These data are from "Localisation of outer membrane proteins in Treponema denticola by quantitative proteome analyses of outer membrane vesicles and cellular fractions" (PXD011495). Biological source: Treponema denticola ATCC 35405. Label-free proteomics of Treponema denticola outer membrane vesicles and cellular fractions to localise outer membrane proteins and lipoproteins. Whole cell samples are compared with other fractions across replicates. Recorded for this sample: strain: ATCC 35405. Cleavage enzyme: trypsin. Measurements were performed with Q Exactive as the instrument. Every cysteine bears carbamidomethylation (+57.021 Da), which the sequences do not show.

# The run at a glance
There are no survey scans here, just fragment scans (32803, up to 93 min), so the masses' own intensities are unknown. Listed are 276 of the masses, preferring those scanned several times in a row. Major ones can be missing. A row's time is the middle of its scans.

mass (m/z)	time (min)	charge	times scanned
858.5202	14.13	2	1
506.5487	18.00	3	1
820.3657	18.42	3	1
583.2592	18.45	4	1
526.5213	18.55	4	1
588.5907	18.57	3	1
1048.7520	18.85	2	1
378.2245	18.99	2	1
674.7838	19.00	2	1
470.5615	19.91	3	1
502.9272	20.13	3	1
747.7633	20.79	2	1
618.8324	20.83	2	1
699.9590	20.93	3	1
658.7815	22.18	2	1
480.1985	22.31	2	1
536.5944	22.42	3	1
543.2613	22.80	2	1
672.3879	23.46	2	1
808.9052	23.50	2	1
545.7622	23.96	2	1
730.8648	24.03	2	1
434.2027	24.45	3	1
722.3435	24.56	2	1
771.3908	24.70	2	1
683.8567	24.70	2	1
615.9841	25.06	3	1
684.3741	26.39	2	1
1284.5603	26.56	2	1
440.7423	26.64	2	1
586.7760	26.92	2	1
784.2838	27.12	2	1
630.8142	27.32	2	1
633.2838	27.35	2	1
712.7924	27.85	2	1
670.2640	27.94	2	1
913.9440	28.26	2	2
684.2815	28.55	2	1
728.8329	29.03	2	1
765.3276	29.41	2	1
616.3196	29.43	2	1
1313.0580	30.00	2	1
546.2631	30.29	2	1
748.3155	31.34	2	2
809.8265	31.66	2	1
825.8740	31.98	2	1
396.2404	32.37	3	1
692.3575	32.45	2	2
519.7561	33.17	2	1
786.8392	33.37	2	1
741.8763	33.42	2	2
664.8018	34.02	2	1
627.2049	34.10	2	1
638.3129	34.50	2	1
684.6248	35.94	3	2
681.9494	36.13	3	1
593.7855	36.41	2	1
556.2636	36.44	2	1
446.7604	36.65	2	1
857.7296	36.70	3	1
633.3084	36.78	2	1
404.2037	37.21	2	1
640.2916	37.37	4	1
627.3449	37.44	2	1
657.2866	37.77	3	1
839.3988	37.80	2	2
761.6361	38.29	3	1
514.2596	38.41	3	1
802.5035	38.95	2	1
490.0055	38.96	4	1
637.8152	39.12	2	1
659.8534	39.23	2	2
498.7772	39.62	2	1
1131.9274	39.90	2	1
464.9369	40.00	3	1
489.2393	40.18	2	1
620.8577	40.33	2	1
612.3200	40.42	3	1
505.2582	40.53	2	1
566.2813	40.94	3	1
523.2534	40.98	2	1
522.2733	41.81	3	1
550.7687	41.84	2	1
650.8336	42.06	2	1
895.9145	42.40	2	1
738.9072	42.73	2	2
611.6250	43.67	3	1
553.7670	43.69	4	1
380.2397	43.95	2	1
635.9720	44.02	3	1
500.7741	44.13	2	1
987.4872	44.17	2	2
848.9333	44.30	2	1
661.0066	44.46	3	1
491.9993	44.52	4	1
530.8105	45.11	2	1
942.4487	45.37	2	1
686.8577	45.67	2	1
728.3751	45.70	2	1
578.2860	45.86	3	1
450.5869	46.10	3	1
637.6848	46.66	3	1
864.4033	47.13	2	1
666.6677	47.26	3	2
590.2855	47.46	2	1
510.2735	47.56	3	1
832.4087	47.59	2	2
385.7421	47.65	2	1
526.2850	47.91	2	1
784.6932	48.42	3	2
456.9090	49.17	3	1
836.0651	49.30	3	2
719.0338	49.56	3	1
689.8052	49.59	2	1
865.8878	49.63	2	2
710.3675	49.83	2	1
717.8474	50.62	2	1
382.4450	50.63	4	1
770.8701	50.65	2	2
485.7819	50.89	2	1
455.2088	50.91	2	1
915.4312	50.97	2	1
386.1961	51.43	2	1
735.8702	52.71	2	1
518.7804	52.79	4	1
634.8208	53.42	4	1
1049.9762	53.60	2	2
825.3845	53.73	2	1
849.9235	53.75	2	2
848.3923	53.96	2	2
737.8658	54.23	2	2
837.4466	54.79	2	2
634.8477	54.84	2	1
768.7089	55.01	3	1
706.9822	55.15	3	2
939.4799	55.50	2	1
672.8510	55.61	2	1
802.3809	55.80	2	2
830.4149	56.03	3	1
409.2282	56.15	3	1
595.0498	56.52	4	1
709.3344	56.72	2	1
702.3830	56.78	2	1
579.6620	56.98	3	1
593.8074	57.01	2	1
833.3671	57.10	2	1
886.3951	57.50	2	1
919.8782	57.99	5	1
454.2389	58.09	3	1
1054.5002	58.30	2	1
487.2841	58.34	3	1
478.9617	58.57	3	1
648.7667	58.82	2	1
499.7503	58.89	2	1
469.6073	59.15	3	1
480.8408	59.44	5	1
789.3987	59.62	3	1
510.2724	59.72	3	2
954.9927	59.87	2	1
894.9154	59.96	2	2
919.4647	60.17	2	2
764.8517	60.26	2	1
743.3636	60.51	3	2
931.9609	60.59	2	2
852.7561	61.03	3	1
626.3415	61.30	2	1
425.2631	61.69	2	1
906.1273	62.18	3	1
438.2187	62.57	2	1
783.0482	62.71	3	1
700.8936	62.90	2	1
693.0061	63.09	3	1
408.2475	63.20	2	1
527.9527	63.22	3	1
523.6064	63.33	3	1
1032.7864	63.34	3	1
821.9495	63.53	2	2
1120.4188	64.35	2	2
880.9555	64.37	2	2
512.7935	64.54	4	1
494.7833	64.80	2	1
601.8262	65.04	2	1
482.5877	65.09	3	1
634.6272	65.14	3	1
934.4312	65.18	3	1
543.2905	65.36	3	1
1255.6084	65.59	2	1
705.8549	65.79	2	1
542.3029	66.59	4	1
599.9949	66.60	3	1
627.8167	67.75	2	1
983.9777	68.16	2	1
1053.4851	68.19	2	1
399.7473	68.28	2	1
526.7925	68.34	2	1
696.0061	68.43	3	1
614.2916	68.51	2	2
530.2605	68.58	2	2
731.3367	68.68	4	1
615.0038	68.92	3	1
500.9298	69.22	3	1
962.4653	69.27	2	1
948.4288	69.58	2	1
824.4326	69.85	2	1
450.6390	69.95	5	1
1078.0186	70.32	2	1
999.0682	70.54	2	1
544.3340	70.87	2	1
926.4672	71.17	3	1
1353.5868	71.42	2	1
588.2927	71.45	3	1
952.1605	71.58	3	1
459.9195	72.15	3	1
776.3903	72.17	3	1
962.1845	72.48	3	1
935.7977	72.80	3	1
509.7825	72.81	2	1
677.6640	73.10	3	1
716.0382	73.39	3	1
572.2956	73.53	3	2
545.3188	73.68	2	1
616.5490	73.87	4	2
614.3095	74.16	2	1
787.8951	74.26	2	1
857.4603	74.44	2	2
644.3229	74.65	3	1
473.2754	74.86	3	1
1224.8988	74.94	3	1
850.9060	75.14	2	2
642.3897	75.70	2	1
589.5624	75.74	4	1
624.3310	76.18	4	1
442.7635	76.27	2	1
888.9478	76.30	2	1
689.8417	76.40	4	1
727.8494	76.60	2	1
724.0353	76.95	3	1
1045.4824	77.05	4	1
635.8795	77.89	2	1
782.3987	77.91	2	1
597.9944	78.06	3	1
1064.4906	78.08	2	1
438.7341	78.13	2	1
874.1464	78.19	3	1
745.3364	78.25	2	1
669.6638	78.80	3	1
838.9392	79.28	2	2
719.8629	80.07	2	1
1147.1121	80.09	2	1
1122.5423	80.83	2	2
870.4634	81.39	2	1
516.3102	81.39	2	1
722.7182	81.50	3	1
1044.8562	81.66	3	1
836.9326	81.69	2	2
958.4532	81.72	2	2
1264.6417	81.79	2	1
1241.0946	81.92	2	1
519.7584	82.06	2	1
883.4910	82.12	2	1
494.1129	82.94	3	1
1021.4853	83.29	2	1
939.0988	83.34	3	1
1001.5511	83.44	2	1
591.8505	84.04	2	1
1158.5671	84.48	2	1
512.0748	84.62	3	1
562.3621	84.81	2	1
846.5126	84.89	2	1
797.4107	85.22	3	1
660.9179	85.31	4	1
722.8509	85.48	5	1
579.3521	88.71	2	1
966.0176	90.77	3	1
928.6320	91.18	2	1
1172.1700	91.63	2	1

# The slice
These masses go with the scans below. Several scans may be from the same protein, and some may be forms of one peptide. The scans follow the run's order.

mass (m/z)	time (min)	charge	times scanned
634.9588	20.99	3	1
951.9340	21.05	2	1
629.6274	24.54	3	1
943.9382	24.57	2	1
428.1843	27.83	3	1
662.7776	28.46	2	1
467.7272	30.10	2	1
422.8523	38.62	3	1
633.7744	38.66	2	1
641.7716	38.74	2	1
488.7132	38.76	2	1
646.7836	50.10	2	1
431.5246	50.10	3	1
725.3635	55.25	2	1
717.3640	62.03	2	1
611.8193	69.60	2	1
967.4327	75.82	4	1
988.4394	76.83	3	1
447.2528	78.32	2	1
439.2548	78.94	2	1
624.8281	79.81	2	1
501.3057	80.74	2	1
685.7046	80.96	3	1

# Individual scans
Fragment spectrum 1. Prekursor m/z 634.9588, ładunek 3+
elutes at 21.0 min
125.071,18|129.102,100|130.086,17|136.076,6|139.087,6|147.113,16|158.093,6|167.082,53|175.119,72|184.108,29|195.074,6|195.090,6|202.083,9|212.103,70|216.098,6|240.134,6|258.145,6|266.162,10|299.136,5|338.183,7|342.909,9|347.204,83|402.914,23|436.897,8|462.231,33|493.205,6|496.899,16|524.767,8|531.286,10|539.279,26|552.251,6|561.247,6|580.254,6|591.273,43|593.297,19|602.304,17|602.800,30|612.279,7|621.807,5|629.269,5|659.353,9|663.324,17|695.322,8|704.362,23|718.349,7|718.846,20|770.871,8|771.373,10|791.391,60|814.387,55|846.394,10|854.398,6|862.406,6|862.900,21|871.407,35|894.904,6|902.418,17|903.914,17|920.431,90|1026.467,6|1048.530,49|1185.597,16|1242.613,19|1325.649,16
Proposed peptide: PNSSQM(+15.99)GHKESIEDTAR, 0.99
Protein: Ornithine carbamoyltransferase, catabolic (arcB, Q73P70)
Ion assignments:
920.431  y8
347.204  y3
175.119  y1
212.103  b2
791.391  y7
814.387  y15-CH4SO++
1048.530  y9
591.273  y5
462.231  y4
184.108  a2
704.362  y6
593.297  y10++
1242.613  y11
902.418  y8-H2O
663.324  y12-CH4SO++
1325.649  y12-CH4SO
1185.597  y10
846.394  y15++
266.162  internal HK
202.083  internal NS
524.767  y9++
695.322  y12++
158.093  y1-NH3
195.074  b2-NH3
216.098  internal SQ
258.145  internal KE
195.090  internal GH
240.134  internal KE-H2O
299.136  b3
621.807  y11++

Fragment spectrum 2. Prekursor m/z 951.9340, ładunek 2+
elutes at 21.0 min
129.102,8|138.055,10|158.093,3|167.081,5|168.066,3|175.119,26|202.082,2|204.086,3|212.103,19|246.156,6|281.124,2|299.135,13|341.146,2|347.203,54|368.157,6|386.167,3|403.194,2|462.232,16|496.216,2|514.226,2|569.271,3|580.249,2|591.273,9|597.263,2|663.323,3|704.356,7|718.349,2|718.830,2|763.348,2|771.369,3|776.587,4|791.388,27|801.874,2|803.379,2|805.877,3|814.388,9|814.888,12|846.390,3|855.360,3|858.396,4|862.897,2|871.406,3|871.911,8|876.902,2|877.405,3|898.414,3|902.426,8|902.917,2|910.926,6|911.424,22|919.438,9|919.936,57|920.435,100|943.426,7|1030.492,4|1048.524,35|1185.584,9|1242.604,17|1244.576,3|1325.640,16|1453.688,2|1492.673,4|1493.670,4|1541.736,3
Same neutral mass as scan 1, in a different charge state and at about the same time. The peaks in common include that scan's y5, y6, y7, y8, y9, y10, y11 and y15++.
Proposed peptide: PNSSQM(+15.99)GHKESIEDTAR, 0.99
Protein: Ornithine carbamoyltransferase, catabolic (arcB, Q73P70)
Ion assignments:
920.435  y8
919.936  precursor-CH4SO++
347.203  y3
1048.524  y9
791.388  y7
175.119  y1
212.103  b2
1242.604  y11
462.232  y4
1325.640  y12-CH4SO
299.135  b3
814.888  y15-CH4SO++ 13C
919.438  b9-CH4SO
591.273  y5
1185.584  y10
814.388  y15-CH4SO++
902.426  y8-H2O
943.426  precursor-NH3++
704.356  y6
246.156  y2
368.157  b4-H2O
1493.670  b14-CH4SO 13C
1492.673  b14-CH4SO
386.167  b4
158.093  y1-NH3
846.390  y15++
496.216  b5-H2O
597.263  b6-CH4SO
281.124  b3-H2O
514.226  b5
202.082  internal NS

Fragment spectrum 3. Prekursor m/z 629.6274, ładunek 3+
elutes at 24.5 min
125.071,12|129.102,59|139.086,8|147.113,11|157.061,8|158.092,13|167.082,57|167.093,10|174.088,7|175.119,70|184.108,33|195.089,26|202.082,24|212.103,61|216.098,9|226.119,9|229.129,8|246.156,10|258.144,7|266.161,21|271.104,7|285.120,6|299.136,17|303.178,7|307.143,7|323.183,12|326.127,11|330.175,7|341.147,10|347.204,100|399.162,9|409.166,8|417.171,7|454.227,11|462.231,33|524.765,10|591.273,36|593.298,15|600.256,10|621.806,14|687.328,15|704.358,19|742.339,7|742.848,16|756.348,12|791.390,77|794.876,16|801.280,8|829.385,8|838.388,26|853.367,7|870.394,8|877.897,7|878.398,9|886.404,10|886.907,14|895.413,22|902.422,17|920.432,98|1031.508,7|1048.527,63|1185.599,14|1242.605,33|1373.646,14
Against scan 2, this peptide measures about 15.99 Da lighter. Shared peaks include scan 2's y3, y4, y5, y6, y7, y8, y9 and y11. Shifted by that mass, divided by the ion's charge: scan 2's y15++ to 838.388.
Proposed peptide: PNSSQMGHKESIEDTAR, 0.99
Protein: Ornithine carbamoyltransferase, catabolic (arcB, Q73P70)
Ion assignments:
347.204  y3
920.432  y8
791.390  y7
175.119  y1
1048.527  y9
212.103  b2
591.273  y5
462.231  y4
184.108  a2
1242.605  y11
195.089  internal GH
838.388  y15++
202.082  internal NS
895.413  y16++
266.161  internal HK
704.358  y6
902.422  y8-H2O
299.136  b3
742.848  y13-NH3++
794.876  y14++
687.328  y12++
593.298  y10++
886.907  y16-H2O++ 13C
621.806  y11++
1373.646  y12
158.092  y1-NH3
323.183  internal GHK
454.227  internal MGHK
326.127  internal MGH
167.093  internal GH-CO
886.404  y16-H2O++
246.156  y2
524.765  y9++
216.098  internal SQ
829.385  y15-H2O++
229.129  y2-NH3
330.175  y3-NH3
174.088  internal NS-CO
258.144  internal KE
1031.508  y9-NH3
417.171  internal NSSQ

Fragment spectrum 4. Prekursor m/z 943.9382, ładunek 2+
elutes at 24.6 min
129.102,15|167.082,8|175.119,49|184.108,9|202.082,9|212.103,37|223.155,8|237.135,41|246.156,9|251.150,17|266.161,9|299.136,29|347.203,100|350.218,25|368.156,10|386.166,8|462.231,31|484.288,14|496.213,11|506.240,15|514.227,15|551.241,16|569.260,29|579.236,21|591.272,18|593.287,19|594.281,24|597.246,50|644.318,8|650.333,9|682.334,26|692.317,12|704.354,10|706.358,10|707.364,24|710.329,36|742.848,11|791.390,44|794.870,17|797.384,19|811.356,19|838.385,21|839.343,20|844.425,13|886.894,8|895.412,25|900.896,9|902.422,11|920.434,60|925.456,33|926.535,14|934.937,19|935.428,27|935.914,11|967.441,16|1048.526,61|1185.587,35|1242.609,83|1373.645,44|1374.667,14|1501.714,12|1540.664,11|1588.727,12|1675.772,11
Same neutral mass as scan 3, at another charge and at about the same time. The peaks in common include scan 3's y8, y9, y10++, y11, y12, y14++, y15++ and y16++.
Proposed peptide: PNSSQMGHKESIEDTAR, 0.99
Protein: Ornithine carbamoyltransferase, catabolic (arcB, Q73P70)
Ion assignments:
347.203  y3
1242.609  y11
1048.526  y9
920.434  y8
175.119  y1
1373.645  y12
791.390  y7
212.103  b2
1185.587  y10
462.231  y4
299.136  b3
935.428  precursor-NH3++
895.412  y16++
838.385  y15++
839.343  b8
811.356  a8
593.287  y10++
934.937  precursor-H2O++
591.272  y5
794.870  y14++
967.441  b9
514.227  b5
1588.727  y14
1501.714  y13
1675.772  y15
902.422  y8-H2O
1540.664  b14
742.848  y13-NH3++
496.213  b5-H2O
368.156  b4-H2O
704.354  y6
246.156  y2
184.108  a2
202.082  internal NS
266.161  internal HK
886.894  y16-NH3++
386.166  b4

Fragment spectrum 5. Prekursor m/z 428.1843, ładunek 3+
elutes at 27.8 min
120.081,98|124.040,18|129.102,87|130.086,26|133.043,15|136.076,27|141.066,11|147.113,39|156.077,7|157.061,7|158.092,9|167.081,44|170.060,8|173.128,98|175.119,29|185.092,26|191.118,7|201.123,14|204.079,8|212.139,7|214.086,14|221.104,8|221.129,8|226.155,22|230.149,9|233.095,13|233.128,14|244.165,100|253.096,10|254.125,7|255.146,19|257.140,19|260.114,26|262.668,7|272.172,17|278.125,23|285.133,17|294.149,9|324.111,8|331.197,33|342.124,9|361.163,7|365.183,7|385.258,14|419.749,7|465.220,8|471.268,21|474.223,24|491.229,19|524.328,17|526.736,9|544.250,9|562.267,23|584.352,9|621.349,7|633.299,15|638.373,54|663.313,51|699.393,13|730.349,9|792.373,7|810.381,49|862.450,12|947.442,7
Proposed peptide: MGM(+15.99)HFTACSPK, 0.50; or M(+15.99)GMHFTACSPK, 0.50
Localization is not certain.
Protein: Ornithine carbamoyltransferase, catabolic (arcB, Q73P70)
Ion assignments (top candidate):
244.165  y2
120.081  immonium F
129.102  y1-H2O
663.313  y6
810.381  y7
147.113  y1
331.197  y3
130.086  y1-NH3
474.223  y8++
562.267  y5
226.155  y2-H2O
491.229  y4
133.043  immonium C(cam)
342.124  internal GM(+15.99)H
544.250  y5-H2O
465.220  y8-H2O++
947.442  y8
792.373  y7-H2O

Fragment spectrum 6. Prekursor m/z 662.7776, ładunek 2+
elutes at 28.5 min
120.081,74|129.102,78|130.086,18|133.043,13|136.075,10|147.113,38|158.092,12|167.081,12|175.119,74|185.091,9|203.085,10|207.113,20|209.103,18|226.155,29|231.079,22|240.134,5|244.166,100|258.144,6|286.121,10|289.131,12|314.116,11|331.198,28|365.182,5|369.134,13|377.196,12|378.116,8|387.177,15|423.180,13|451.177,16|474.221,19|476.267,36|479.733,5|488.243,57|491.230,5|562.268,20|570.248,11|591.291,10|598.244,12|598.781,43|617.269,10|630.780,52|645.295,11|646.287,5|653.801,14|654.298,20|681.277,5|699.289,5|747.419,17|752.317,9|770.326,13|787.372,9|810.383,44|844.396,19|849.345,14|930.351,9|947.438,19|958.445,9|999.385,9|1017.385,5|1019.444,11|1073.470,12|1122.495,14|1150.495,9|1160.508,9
Proposed peptide: (+42.01)-MGM(+15.99)HFTACSPK, 0.80; or (+42.01)-M(+15.99)GMHFTACSPK, 0.05
Localization is not certain.
Protein: Ornithine carbamoyltransferase, catabolic (arcB, Q73P70)
Ion assignments (top candidate):
244.166  y2
129.102  y1-H2O
120.081  immonium F
630.780  precursor-CH4SO++
810.383  y7
147.113  y1
226.155  y2-H2O
331.198  y3
231.079  b2
562.268  y5
947.438  y8
474.221  y8++
130.086  y1-NH3
451.177  b4-CH4SO
770.326  b7-CH4SO
133.043  immonium C(cam)
598.244  b5-CH4SO
314.116  b3-CH4SO
203.085  a2
378.116  b3
646.287  y6-NH3
699.289  b6-CH4SO
491.230  y4

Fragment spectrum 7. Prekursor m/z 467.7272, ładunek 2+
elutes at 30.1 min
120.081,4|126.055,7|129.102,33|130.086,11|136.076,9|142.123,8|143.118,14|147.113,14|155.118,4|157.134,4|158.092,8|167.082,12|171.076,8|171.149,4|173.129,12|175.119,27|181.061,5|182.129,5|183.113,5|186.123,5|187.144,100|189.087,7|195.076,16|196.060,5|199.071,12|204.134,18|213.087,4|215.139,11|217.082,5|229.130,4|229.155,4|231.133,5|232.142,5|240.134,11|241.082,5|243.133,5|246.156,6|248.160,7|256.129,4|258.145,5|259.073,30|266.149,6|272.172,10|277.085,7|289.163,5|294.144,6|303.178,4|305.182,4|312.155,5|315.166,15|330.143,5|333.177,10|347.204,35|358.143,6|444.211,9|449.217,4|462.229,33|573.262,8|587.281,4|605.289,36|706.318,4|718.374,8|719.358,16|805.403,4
Against scan 3, the neutral mass is about 952.42 Da lighter. The peaks in common include that scan's y1, y2, y3 and y4.
Proposed peptide: ESIE(+14.02)DTAR, 0.90
Protein: Ornithine carbamoyltransferase, catabolic (arcB, Q73P70)
Ion assignments:
605.289  y5
347.204  y3
462.229  y4
175.119  y1
199.071  b2-H2O
718.374  y6
158.092  y1-NH3
189.087  a2
294.144  y5-H2O++
246.156  y2
217.082  b2
312.155  b3-H2O
587.281  y5-H2O
229.130  y2-NH3
805.403  y7

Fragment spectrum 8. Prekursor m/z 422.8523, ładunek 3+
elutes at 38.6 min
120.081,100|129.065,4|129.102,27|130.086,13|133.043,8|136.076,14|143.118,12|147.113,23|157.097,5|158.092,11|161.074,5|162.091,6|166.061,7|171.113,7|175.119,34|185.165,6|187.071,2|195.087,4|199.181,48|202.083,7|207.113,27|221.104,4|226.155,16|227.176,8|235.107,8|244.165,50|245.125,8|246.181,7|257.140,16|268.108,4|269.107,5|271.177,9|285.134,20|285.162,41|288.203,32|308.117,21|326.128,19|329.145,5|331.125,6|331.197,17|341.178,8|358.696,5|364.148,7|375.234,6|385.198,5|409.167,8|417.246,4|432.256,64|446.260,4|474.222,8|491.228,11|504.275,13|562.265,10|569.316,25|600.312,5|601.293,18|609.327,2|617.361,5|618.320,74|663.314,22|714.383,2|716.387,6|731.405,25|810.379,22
Proposed peptide: MGMHFTACSPK, 0.99
Protein: Ornithine carbamoyltransferase, catabolic (arcB, Q73P70)
Ion assignments:
120.081  immonium F
244.165  y2
129.102  y1-H2O
147.113  y1
663.314  y6
810.379  y7
326.128  internal GMH
331.197  y3
226.155  y2-H2O
130.086  y1-NH3
491.228  y4
562.265  y5
133.043  immonium C(cam)
474.222  y8++
161.074  a2
157.097  y3-H2O++

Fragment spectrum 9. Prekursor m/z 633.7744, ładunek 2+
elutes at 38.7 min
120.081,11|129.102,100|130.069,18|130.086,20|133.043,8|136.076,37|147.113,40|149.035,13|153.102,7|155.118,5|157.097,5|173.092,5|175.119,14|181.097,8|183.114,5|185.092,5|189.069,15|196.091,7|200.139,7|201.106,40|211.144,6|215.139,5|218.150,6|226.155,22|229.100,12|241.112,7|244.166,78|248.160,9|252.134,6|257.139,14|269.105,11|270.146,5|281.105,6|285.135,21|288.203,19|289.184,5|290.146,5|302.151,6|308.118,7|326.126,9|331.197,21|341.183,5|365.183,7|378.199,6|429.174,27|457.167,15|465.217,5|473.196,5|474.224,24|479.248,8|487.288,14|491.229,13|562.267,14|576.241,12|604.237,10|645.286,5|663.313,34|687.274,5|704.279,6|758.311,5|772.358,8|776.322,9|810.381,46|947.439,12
Same neutral mass as scan 8, in a different charge state and at about the same time. Shared peaks include scan 8's y1, y2, y3, y4, y5, y6, y7 and y8++.
Proposed peptide: MGMHFTACSPK, 0.99
Protein: Ornithine carbamoyltransferase, catabolic (arcB, Q73P70)
Ion assignments:
129.102  y1-H2O
244.166  y2
810.381  y7
147.113  y1
663.313  y6
429.174  a4
474.224  y8++
226.155  y2-H2O
331.197  y3
285.135  internal HF
130.086  y1-NH3
189.069  b2
457.167  b4
257.139  internal HF-CO
562.267  y5
491.229  y4
947.439  y8
576.241  a5
120.081  immonium F
269.105  internal MH
604.237  b5
776.322  b7
326.126  internal GMH
133.043  immonium C(cam)
241.112  internal MH-CO
687.274  b6-H2O
758.311  b7-H2O
465.217  y8-H2O++
473.196  internal GMHF
157.097  internal SP-CO
185.092  internal SP
173.092  internal TA

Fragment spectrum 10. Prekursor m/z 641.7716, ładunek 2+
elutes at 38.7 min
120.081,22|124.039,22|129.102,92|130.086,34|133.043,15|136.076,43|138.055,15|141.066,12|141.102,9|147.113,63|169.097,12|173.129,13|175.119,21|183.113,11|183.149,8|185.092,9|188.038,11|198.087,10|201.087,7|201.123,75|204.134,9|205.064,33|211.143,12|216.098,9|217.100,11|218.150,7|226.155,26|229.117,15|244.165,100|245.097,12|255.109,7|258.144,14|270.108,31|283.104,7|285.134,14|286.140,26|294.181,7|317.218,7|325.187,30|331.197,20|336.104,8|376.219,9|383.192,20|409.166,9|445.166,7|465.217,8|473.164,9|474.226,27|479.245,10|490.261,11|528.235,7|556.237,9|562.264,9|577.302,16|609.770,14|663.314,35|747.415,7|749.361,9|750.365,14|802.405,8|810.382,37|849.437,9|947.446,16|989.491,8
Compared with scan 8, this peptide measures about 15.99 Da heavier. Recurring here: that scan's y1, y2, y3, y5, y6, y7 and y8++.
Proposed peptide: M(+15.99)GMHFTACSPK, 0.98
Protein: Ornithine carbamoyltransferase, catabolic (arcB, Q73P70)
Ion assignments:
244.165  y2
129.102  y1-H2O
147.113  y1
810.382  y7
663.314  y6
130.086  y1-NH3
205.064  b2
474.226  y8++
226.155  y2-H2O
120.081  immonium F
331.197  y3
947.446  y8
133.043  immonium C(cam)
609.770  precursor-CH4SO++
141.066  b2-CH4SO
473.164  b4
562.264  y5
556.237  b5-CH4SO
409.166  b4-CH4SO
336.104  b3
465.217  y8-H2O++
445.166  a4

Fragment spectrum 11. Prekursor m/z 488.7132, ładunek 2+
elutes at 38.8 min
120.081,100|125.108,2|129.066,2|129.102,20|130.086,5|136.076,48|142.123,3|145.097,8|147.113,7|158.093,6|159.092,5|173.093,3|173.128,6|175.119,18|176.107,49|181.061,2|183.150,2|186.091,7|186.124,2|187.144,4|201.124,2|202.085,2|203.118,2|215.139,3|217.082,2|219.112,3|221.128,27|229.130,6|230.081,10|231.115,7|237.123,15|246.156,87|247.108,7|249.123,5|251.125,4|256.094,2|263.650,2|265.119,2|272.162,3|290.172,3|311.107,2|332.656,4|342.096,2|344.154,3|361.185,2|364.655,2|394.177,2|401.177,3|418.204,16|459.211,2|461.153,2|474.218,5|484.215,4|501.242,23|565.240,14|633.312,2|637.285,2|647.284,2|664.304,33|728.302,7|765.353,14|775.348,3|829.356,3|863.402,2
Proposed peptide: FTYM(+15.99)GDAR, 0.99
Protein: Ornithine carbamoyltransferase, catabolic (arcB, Q73P70)
Ion assignments:
120.081  immonium F
246.156  y2
136.076  immonium Y
664.304  y6-CH4SO
221.128  a2
501.242  y5-CH4SO
175.119  y1
418.204  y4
237.123  internal TY-CO
765.353  y7-CH4SO
565.240  y5
231.115  b2-H2O
728.302  y6
247.108  internal TY-H2O
158.093  y1-NH3
229.130  y2-NH3
249.123  b2
332.656  y6-CH4SO++
401.177  y4-NH3
829.356  y7
344.154  y3-NH3
265.119  internal TY
394.177  b3-H2O
361.185  y3
311.107  internal YM(+15.99)
364.655  y6++

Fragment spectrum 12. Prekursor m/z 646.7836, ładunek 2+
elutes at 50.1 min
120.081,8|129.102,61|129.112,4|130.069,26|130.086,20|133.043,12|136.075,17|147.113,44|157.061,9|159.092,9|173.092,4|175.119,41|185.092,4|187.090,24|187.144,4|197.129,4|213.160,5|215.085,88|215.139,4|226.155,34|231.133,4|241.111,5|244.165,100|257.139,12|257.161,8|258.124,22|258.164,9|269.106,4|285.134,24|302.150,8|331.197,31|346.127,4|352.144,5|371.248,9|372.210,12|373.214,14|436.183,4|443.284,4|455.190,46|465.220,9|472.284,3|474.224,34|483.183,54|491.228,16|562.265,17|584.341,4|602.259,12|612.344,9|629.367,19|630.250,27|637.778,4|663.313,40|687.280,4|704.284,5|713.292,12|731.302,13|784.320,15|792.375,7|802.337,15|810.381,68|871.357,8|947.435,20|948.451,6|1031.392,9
Compared with scan 8, the neutral mass is about 26.02 Da heavier. The peaks in common include scan 8's y1, y2, y3, y4, y5, y6, y7 and y8++.
Proposed peptide: (+26.02)-MGMHFTACSPK, 0.90
Protein: Ornithine carbamoyltransferase, catabolic (arcB, Q73P70)
Ion assignments:
244.165  y2
215.085  b2
810.381  y7
129.102  y1-H2O
483.183  b4
455.190  a4
147.113  y1
663.313  y6
474.224  y8++
226.155  y2-H2O
331.197  y3
630.250  b5
130.069  a1
285.134  internal HF
187.090  a2
947.435  y8
130.086  y1-NH3
562.265  y5
491.228  y4
784.320  b7-H2O
802.337  b7
731.302  b6
257.139  internal HF-CO
133.043  immonium C(cam)
713.292  b6-H2O
602.259  a5
1031.392  b9-H2O
465.220  y8-H2O++
120.081  immonium F
792.375  y7-H2O
241.111  internal MH-CO
346.127  b3
637.778  precursor-H2O++
185.092  internal SP
269.106  internal MH
173.092  internal TA

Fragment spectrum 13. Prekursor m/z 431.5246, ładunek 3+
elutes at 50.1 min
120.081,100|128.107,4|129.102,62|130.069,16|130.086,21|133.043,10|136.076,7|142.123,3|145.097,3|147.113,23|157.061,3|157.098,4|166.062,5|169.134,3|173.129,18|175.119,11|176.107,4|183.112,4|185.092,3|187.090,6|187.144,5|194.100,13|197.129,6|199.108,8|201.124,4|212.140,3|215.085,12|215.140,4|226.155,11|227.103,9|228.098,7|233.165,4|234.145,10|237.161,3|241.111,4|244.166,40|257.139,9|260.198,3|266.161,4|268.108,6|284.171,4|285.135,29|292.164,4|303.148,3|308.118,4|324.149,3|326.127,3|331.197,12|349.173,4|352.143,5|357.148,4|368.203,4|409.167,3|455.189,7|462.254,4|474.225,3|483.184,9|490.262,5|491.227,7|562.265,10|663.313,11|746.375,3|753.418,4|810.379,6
Same neutral mass as scan 12, in a different charge state and at about the same time. The peaks in common include scan 12's y1, y2, y3, y4, y5, y6, y7 and y8++.
Proposed peptide: (+26.02)-MGMHFTACSPK, 0.90
Protein: Ornithine carbamoyltransferase, catabolic (arcB, Q73P70)
Ion assignments:
120.081  immonium F
129.102  y1-H2O
244.166  y2
285.135  internal HF
147.113  y1
130.086  y1-NH3
130.069  a1
331.197  y3
215.085  b2
663.313  y6
226.155  y2-H2O
133.043  immonium C(cam)
562.265  y5
483.184  b4
257.139  internal HF-CO
455.189  a4
491.227  y4
810.379  y7
187.090  a2
157.098  y3-H2O++
357.148  b6-H2O++
326.127  internal GMH
185.092  internal SP
474.225  y8++

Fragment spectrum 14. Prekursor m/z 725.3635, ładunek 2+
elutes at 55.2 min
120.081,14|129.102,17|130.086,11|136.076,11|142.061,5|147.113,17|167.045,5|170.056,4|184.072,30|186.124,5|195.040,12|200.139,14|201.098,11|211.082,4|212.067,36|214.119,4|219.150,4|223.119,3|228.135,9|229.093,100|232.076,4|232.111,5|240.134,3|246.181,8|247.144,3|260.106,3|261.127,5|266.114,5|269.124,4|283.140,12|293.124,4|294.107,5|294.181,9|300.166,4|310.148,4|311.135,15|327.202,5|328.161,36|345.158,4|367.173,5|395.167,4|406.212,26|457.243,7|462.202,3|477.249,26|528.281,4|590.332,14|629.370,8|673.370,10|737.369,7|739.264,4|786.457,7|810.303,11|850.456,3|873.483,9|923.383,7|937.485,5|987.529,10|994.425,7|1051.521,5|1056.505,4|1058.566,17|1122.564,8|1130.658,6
Proposed peptide: NNVANSLM(+15.99)IACVK, 0.99
Protein: Ornithine carbamoyltransferase, catabolic (arcB, Q73P70)
Ion assignments:
229.093  b2
212.067  b2-NH3
328.161  b3
477.249  y4
406.212  y3
129.102  y1-H2O
147.113  y1
1058.566  y10-CH4SO
311.135  b3-NH3
590.332  y5
130.086  y1-NH3
201.098  a2
673.370  y6-CH4SO
987.529  y9-CH4SO
873.483  y8-CH4SO
246.181  y2
1122.564  y10
786.457  y7-CH4SO
737.369  y6
186.124  internal NV-CO
937.485  y8
232.111  internal CV-CO
1051.521  y9
261.127  internal LM(+15.99)
232.076  internal AC
300.166  a3
211.082  b2-H2O
310.148  b3-H2O
214.119  internal NV
345.158  internal IAC
462.202  internal NSLM(+15.99)
260.106  internal CV
850.456  y7

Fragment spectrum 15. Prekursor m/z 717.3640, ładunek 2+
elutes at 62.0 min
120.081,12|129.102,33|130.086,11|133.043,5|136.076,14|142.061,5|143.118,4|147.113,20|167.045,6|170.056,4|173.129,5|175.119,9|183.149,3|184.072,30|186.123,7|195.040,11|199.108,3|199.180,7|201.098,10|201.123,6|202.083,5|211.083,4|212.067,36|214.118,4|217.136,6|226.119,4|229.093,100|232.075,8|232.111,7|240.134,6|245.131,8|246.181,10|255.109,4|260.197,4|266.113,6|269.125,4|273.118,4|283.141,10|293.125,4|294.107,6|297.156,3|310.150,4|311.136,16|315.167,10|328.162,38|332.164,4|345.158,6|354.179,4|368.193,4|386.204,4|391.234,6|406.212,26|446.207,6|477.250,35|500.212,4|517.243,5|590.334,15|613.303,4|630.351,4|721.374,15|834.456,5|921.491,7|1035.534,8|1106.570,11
Against scan 14, the neutral mass is about 16.00 Da lighter. The peaks in common include scan 14's b2, b3, y1, y2, y3, y4 and y5. Moved by the same mass: that scan's y6 to 721.374, y7 to 834.456, y8 to 921.491, y9 to 1035.534, y10 to 1106.570.
Proposed peptide: NNVANSLMIACVK, 0.99
Protein: Ornithine carbamoyltransferase, catabolic (arcB, Q73P70)
Ion assignments:
229.093  b2
328.162  b3
212.067  b2-NH3
477.250  y4
129.102  y1-H2O
184.072  internal NS-H2O
406.212  y3
147.113  y1
311.136  b3-NH3
590.334  y5
721.374  y6
1106.570  y10
130.086  y1-NH3
315.167  internal NSL
246.181  y2
201.098  a2
245.131  internal LM
1035.534  y9
232.075  internal AC
186.123  internal NV-CO
921.491  y8
201.123  internal SL
446.207  internal NSLM
217.136  internal LM-CO
345.158  internal IAC
173.129  internal SL-CO
834.456  y7
133.043  immonium C(cam)
202.083  internal NS
332.164  internal SLM
386.204  internal ANSL
273.118  internal ANS
255.109  internal ANS-H2O
211.083  b2-H2O
310.150  b3-H2O
214.118  internal NV
297.156  internal NSL-H2O

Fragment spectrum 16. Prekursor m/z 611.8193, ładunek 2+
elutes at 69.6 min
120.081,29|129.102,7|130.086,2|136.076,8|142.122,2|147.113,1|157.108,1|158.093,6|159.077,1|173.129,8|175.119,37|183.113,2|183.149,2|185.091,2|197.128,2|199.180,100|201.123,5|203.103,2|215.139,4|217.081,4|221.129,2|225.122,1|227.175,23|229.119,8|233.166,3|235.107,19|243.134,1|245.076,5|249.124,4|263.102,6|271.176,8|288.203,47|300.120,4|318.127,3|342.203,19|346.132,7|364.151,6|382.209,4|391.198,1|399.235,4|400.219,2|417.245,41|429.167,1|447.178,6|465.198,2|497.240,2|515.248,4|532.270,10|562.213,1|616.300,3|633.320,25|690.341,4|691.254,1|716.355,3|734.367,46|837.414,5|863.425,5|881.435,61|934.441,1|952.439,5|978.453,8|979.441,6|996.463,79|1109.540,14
Proposed peptide: LLDFTTDEIR, 0.99
Protein: Ornithine carbamoyltransferase, catabolic (arcB, Q73P70)
Ion assignments:
199.180  a2
996.463  y8
881.435  y7
288.203  y2
734.367  y6
417.245  y3
175.119  y1
120.081  immonium F
633.320  y5
227.175  b2
235.107  internal DF-CO
342.203  b3
1109.540  y9
532.270  y4
271.176  y2-NH3
978.453  y8-H2O
229.119  internal LD
263.102  internal DF
979.441  y8-NH3
364.151  internal DFT
158.093  y1-NH3
863.425  y7-H2O
201.123  internal LD-CO
245.076  internal DE
215.139  internal EI-CO
399.235  y3-H2O
300.120  internal TTD-H2O
217.081  internal TD
249.124  internal FT
515.248  y4-NH3
716.355  y6-H2O
318.127  internal TTD
221.129  internal FT-CO
185.091  internal TT-H2O
203.103  internal TT
400.219  y3-NH3
465.198  internal DFTT
225.122  internal EI-H2O
157.108  y1-H2O
243.134  internal EI

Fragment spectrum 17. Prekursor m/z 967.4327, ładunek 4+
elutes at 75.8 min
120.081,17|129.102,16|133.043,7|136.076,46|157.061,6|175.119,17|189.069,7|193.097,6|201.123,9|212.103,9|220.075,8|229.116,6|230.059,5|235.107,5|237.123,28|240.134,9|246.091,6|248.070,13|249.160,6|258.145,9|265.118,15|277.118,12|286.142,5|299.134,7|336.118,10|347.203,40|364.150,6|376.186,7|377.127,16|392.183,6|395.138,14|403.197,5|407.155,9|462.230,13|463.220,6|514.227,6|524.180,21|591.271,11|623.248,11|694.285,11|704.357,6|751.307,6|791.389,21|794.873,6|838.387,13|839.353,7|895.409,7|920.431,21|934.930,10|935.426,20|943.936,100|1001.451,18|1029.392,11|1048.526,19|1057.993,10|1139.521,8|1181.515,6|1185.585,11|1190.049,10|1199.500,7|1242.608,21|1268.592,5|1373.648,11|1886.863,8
Proposed peptide: CSFEVAGYDLGMGVTYLDPNSSQMGHKESIEDTAR as its M+2 isotope, 0.99
Protein: Ornithine carbamoyltransferase, catabolic (arcB, Q73P70)
Ion assignments:
943.936  y17++
136.076  immonium Y
347.203  y3
237.123  internal TY-CO
1242.608  y11
791.389  y7
920.431  y8
524.180  b4
935.426  y17-NH3++
1048.526  y9
1001.451  y18++
120.081  immonium F
175.119  y1
377.127  b3-H2O
265.118  internal TY
395.138  b3
462.230  y4
248.070  b2
838.387  y15++
277.118  internal FE
694.285  b6
1029.392  b9
1373.648  y12
1185.585  y10
591.271  y5
623.248  b5
1190.049  y21++
1057.993  y19++
934.930  y17-H2O++
336.118  internal GYD
212.103  internal PN
201.123  internal VT
240.134  internal KE-H2O
258.145  internal KE
407.155  internal AGYD
220.075  a2
1886.863  y17
1139.521  y20++
299.134  internal PNS
133.043  a1
895.409  y16++
189.069  internal GM
1199.500  b11
376.186  internal FEV
364.150  internal SFE
229.116  internal EV
794.873  y14++
704.357  y6
751.307  b7
514.227  internal PNSSQ
246.091  internal GMG
392.183  internal YDL
463.220  internal SFEV
235.107  internal SF
230.059  b2-H2O

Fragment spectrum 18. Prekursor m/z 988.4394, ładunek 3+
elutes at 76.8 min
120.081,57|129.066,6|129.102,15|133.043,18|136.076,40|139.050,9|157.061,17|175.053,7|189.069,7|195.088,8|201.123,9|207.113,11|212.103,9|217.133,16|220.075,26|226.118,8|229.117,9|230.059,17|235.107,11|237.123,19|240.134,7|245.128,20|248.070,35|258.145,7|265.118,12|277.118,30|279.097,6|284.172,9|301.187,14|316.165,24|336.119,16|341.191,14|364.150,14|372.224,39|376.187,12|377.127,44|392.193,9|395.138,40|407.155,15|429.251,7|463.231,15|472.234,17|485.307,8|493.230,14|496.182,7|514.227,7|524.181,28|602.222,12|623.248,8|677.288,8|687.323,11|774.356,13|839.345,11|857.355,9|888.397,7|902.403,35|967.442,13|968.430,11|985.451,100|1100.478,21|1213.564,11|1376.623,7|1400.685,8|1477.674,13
Proposed peptide: CSFEVAGYDLGMGVTYLDPNSSQMGHK, 0.99
Protein: Ornithine carbamoyltransferase, catabolic (arcB, Q73P70)
Ion assignments:
985.451  y9
120.081  immonium F
377.127  b3-H2O
136.076  immonium Y
395.138  b3
248.070  b2
902.403  y17-H2O++
277.118  internal FE
524.181  b4
220.075  a2
1100.478  y10
237.123  internal TY-CO
133.043  a1
472.234  y4
230.059  b2-H2O
336.119  internal GYD
407.155  internal AGYD
129.102  y1-H2O
493.230  y9++
364.150  internal SFE
341.191  y3
774.356  y7
1477.674  y13
967.442  y9-H2O
376.187  internal FEV
265.118  internal TY
235.107  internal SF
968.430  y9-NH3
207.113  internal SF-CO
687.323  y6
1213.564  y11
201.123  internal VT
284.172  y2
212.103  internal PN
229.117  internal EV
195.088  internal GH
623.248  b5
1376.623  y12
888.397  y8
240.134  internal GVT-H2O
514.227  internal PNSSQ
258.145  internal GVT
189.069  internal GM
496.182  a4
279.097  internal YD
129.066  internal AG

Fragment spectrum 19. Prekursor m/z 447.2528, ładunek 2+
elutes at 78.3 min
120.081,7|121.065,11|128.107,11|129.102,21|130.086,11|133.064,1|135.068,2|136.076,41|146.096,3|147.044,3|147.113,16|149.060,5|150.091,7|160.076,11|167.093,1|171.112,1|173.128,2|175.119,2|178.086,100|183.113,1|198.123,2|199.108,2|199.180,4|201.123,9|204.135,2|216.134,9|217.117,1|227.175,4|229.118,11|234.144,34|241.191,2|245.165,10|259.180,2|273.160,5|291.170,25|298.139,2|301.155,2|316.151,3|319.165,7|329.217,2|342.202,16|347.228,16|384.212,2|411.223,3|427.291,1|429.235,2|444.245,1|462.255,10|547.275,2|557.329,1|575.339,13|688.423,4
Proposed peptide: (+42.01)-YLLDLSK, 0.90
Protein: Ornithine carbamoyltransferase, catabolic (arcB, Q73P70)
Ion assignments:
178.086  a1
136.076  immonium Y
234.144  y2
291.170  a2
129.102  y1-H2O
147.113  y1
347.228  y3
342.202  internal LLD
575.339  y5
229.118  internal LD
130.086  y1-NH3
462.255  y4
201.123  internal LS
216.134  y2-H2O
319.165  b2
199.180  internal LL-CO
227.175  internal LL
688.423  y6
316.151  internal DLS
429.235  internal LDLS
329.217  y3-H2O
301.155  b2-H2O
547.275  b4
173.128  internal LS-CO
298.139  internal DLS-H2O
444.245  y4-H2O
557.329  y5-H2O
217.117  y2-NH3
183.113  internal LS-H2O

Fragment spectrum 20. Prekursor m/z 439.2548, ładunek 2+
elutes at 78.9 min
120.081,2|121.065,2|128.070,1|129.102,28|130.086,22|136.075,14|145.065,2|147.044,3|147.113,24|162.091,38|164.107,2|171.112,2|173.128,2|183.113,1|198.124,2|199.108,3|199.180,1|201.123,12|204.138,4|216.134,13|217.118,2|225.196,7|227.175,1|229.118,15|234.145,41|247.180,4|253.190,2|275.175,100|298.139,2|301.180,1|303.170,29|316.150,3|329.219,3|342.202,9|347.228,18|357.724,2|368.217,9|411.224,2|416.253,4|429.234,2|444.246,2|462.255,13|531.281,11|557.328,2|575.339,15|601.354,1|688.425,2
Compared with scan 19, this peptide measures about 16.00 Da lighter. Recurring here: scan 19's y1, y2, y3, y4, y5 and y6. Moved by the same mass: scan 19's b2 to 303.170, b4 to 531.281.
Proposed peptide: (+26.02)-YLLDLSK, 0.90
Protein: Ornithine carbamoyltransferase, catabolic (arcB, Q73P70)
Ion assignments:
275.175  a2
234.145  y2
162.091  a1
303.170  b2
129.102  y1-H2O
147.113  y1
130.086  y1-NH3
347.228  y3
229.118  internal LD
575.339  y5
136.075  immonium Y
216.134  y2-H2O
462.255  y4
201.123  internal LS
531.281  b4
342.202  internal LLD
416.253  b3
316.150  internal DLS
329.219  y3-H2O
298.139  internal DLS-H2O
688.425  y6
429.234  internal LDLS
217.118  y2-NH3
173.128  internal LS-CO
557.328  y5-H2O
444.246  y4-H2O
183.113  internal LS-H2O
199.180  internal LL-CO
227.175  internal LL

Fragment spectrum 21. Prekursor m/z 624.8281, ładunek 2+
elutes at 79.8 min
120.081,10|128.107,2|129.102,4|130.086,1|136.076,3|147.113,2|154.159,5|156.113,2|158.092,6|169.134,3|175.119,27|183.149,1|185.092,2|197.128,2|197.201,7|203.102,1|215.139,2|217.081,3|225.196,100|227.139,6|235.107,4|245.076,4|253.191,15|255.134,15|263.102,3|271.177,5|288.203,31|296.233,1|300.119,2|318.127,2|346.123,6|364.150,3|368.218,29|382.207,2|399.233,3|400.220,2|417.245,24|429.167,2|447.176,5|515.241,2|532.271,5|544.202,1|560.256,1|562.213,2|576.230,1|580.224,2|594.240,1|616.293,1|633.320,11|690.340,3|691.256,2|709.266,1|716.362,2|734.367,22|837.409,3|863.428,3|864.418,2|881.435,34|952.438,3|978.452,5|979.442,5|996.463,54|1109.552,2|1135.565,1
Against scan 16, this peptide measures about 26.02 Da heavier. The peaks in common include that scan's y2, y3, y4, y5, y6, y7, y8 and y9. Moved by the same mass: scan 16's b2 to 253.191, b3 to 368.218.
Proposed peptide: (+26.02)-LLDFTTDEIR, 0.75
Protein: Ornithine carbamoyltransferase, catabolic (arcB, Q73P70), if the peptide is right
Ion assignments:
225.196  a2
996.463  y8
881.435  y7
288.203  y2
368.218  b3
175.119  y1
417.245  y3
734.367  y6
253.191  b2
633.320  y5
120.081  immonium F
158.092  y1-NH3
346.123  internal TDE
978.452  y8-H2O
532.271  y4
979.442  y8-NH3
271.177  y2-NH3
245.076  internal DE
235.107  internal DF-CO
863.428  y7-H2O
364.150  internal DFT
263.102  internal DF
399.233  y3-H2O
217.081  internal TD
515.241  y4-NH3
185.092  internal TT-H2O
300.119  internal TTD-H2O
318.127  internal TTD
1109.552  y9
716.362  y6-H2O
400.220  y3-NH3
616.293  y5-NH3
203.102  internal TT

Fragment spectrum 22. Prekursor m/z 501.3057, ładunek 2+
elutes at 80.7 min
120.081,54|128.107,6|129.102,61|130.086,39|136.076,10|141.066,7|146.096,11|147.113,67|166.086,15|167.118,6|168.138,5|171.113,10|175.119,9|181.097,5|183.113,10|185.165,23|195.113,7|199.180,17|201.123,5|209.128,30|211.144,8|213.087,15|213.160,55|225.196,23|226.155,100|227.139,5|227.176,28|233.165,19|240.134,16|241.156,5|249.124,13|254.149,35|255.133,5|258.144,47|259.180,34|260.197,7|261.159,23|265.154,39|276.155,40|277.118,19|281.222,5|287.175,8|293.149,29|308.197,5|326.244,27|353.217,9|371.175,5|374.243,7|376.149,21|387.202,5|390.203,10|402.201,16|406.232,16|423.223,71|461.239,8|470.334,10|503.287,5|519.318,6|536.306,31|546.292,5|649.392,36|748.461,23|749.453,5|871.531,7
Proposed peptide: (+26.02)-NIVLLFEK, 0.90
Protein: Ornithine carbamoyltransferase, catabolic (arcB, Q73P70)
Ion assignments:
226.155  a2
423.223  y3
147.113  y1
129.102  y1-H2O
213.160  internal IV
120.081  immonium F
258.144  y2-H2O
276.155  y2
130.086  y1-NH3
649.392  y5
254.149  b2
536.306  y4
227.176  internal LL
326.244  internal IVL
261.159  internal LF
185.165  internal IV-CO
748.461  y6
277.118  internal FE
233.165  internal LF-CO
199.180  internal LL-CO
249.124  internal FE-CO
390.203  internal LFE
353.217  b3
374.243  internal LLF
141.066  b1
503.287  internal LLFE

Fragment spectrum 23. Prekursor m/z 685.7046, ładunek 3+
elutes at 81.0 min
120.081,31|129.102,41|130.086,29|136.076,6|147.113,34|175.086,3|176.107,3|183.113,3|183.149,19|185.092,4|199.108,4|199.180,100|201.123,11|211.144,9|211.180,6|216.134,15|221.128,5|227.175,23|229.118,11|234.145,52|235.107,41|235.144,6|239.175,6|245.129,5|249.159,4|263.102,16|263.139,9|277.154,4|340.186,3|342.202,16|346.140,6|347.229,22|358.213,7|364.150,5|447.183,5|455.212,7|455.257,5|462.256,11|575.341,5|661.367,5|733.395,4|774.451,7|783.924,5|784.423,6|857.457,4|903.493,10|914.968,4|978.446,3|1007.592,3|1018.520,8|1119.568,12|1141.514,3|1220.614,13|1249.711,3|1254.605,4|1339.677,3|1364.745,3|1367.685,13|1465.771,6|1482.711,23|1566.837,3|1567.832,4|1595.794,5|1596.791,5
Relative to scan 16, this peptide measures about 832.47 Da heavier. Shared peaks include that scan's b2 and b3. Moved by the same mass: that scan's y1 to 1007.592 (y8 here), y3 to 1249.711 (y10 here), y4 to 1364.745 (y11 here), y6 to 1566.837 (y13 here).
Proposed peptide: LLDFTTDEIRYLLDLSK, 0.99
Protein: Ornithine carbamoyltransferase, catabolic (arcB, Q73P70)
Ion assignments:
199.180  a2
234.145  y2
129.102  y1-H2O
235.107  internal DF-CO
147.113  y1
120.081  immonium F
130.086  y1-NH3
227.175  b2
347.229  y3
342.202  b3
263.102  internal DF
216.134  y2-H2O
1367.685  b11
229.118  internal LD
462.256  y4
201.123  internal LS
136.076  immonium Y
346.140  internal DFT-H2O
784.423  y13++ 13C
364.150  internal DFT
575.341  y5
783.924  y13++
1567.832  y13 13C
914.968  y15++
249.159  internal YL-CO
857.457  y14++
733.395  y12++
277.154  internal YL
1364.745  y11
1566.837  y13
183.113  internal LS-H2O
1249.711  y10
1007.592  y8

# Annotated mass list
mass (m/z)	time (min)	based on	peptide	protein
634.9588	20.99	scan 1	PNSSQM(+15.99)GHKESIEDTAR	arcB
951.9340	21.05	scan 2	PNSSQM(+15.99)GHKESIEDTAR	arcB
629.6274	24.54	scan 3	PNSSQMGHKESIEDTAR	arcB
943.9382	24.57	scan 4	PNSSQMGHKESIEDTAR	arcB
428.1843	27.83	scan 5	MGM(+15.99)HFTACSPK (site uncertain)	arcB
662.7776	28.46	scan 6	(+42.01)-MGM(+15.99)HFTACSPK (site uncertain)	arcB
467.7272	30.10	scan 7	ESIE(+14.02)DTAR	arcB
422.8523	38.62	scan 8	MGMHFTACSPK	arcB
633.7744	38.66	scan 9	MGMHFTACSPK	arcB
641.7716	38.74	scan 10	M(+15.99)GMHFTACSPK	arcB
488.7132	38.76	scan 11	FTYM(+15.99)GDAR	arcB
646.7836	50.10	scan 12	(+26.02)-MGMHFTACSPK	arcB
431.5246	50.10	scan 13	(+26.02)-MGMHFTACSPK	arcB
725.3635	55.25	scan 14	NNVANSLM(+15.99)IACVK	arcB
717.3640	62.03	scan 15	NNVANSLMIACVK	arcB
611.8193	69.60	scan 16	LLDFTTDEIR	arcB
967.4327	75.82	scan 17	CSFEVAGYDLGMGVTYLDPNSSQMGHKESIEDTAR as its M+2 isotope	arcB
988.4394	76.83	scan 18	CSFEVAGYDLGMGVTYLDPNSSQMGHK	arcB
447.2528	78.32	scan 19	(+42.01)-YLLDLSK	arcB
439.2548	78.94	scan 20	(+26.02)-YLLDLSK	arcB
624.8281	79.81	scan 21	(+26.02)-LLDFTTDEIR (uncertain)	arcB, if the peptide is right
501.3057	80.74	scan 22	(+26.02)-NIVLLFEK	arcB
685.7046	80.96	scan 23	LLDFTTDEIRYLLDLSK	arcB

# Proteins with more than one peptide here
- Scans 1, 2, 3, 4, 5, 6, 7, 8, 9, 10, 11, 12, 13, 14, 15, 16, 17, 18, 19, 20, 22 and 23: 11 peptides of Ornithine carbamoyltransferase, catabolic (arcB, Q73P70). These scans cover residues 21-37, 56-63, 70-104 and 166-197 of its 338 residues. Scan 21 may belong here too.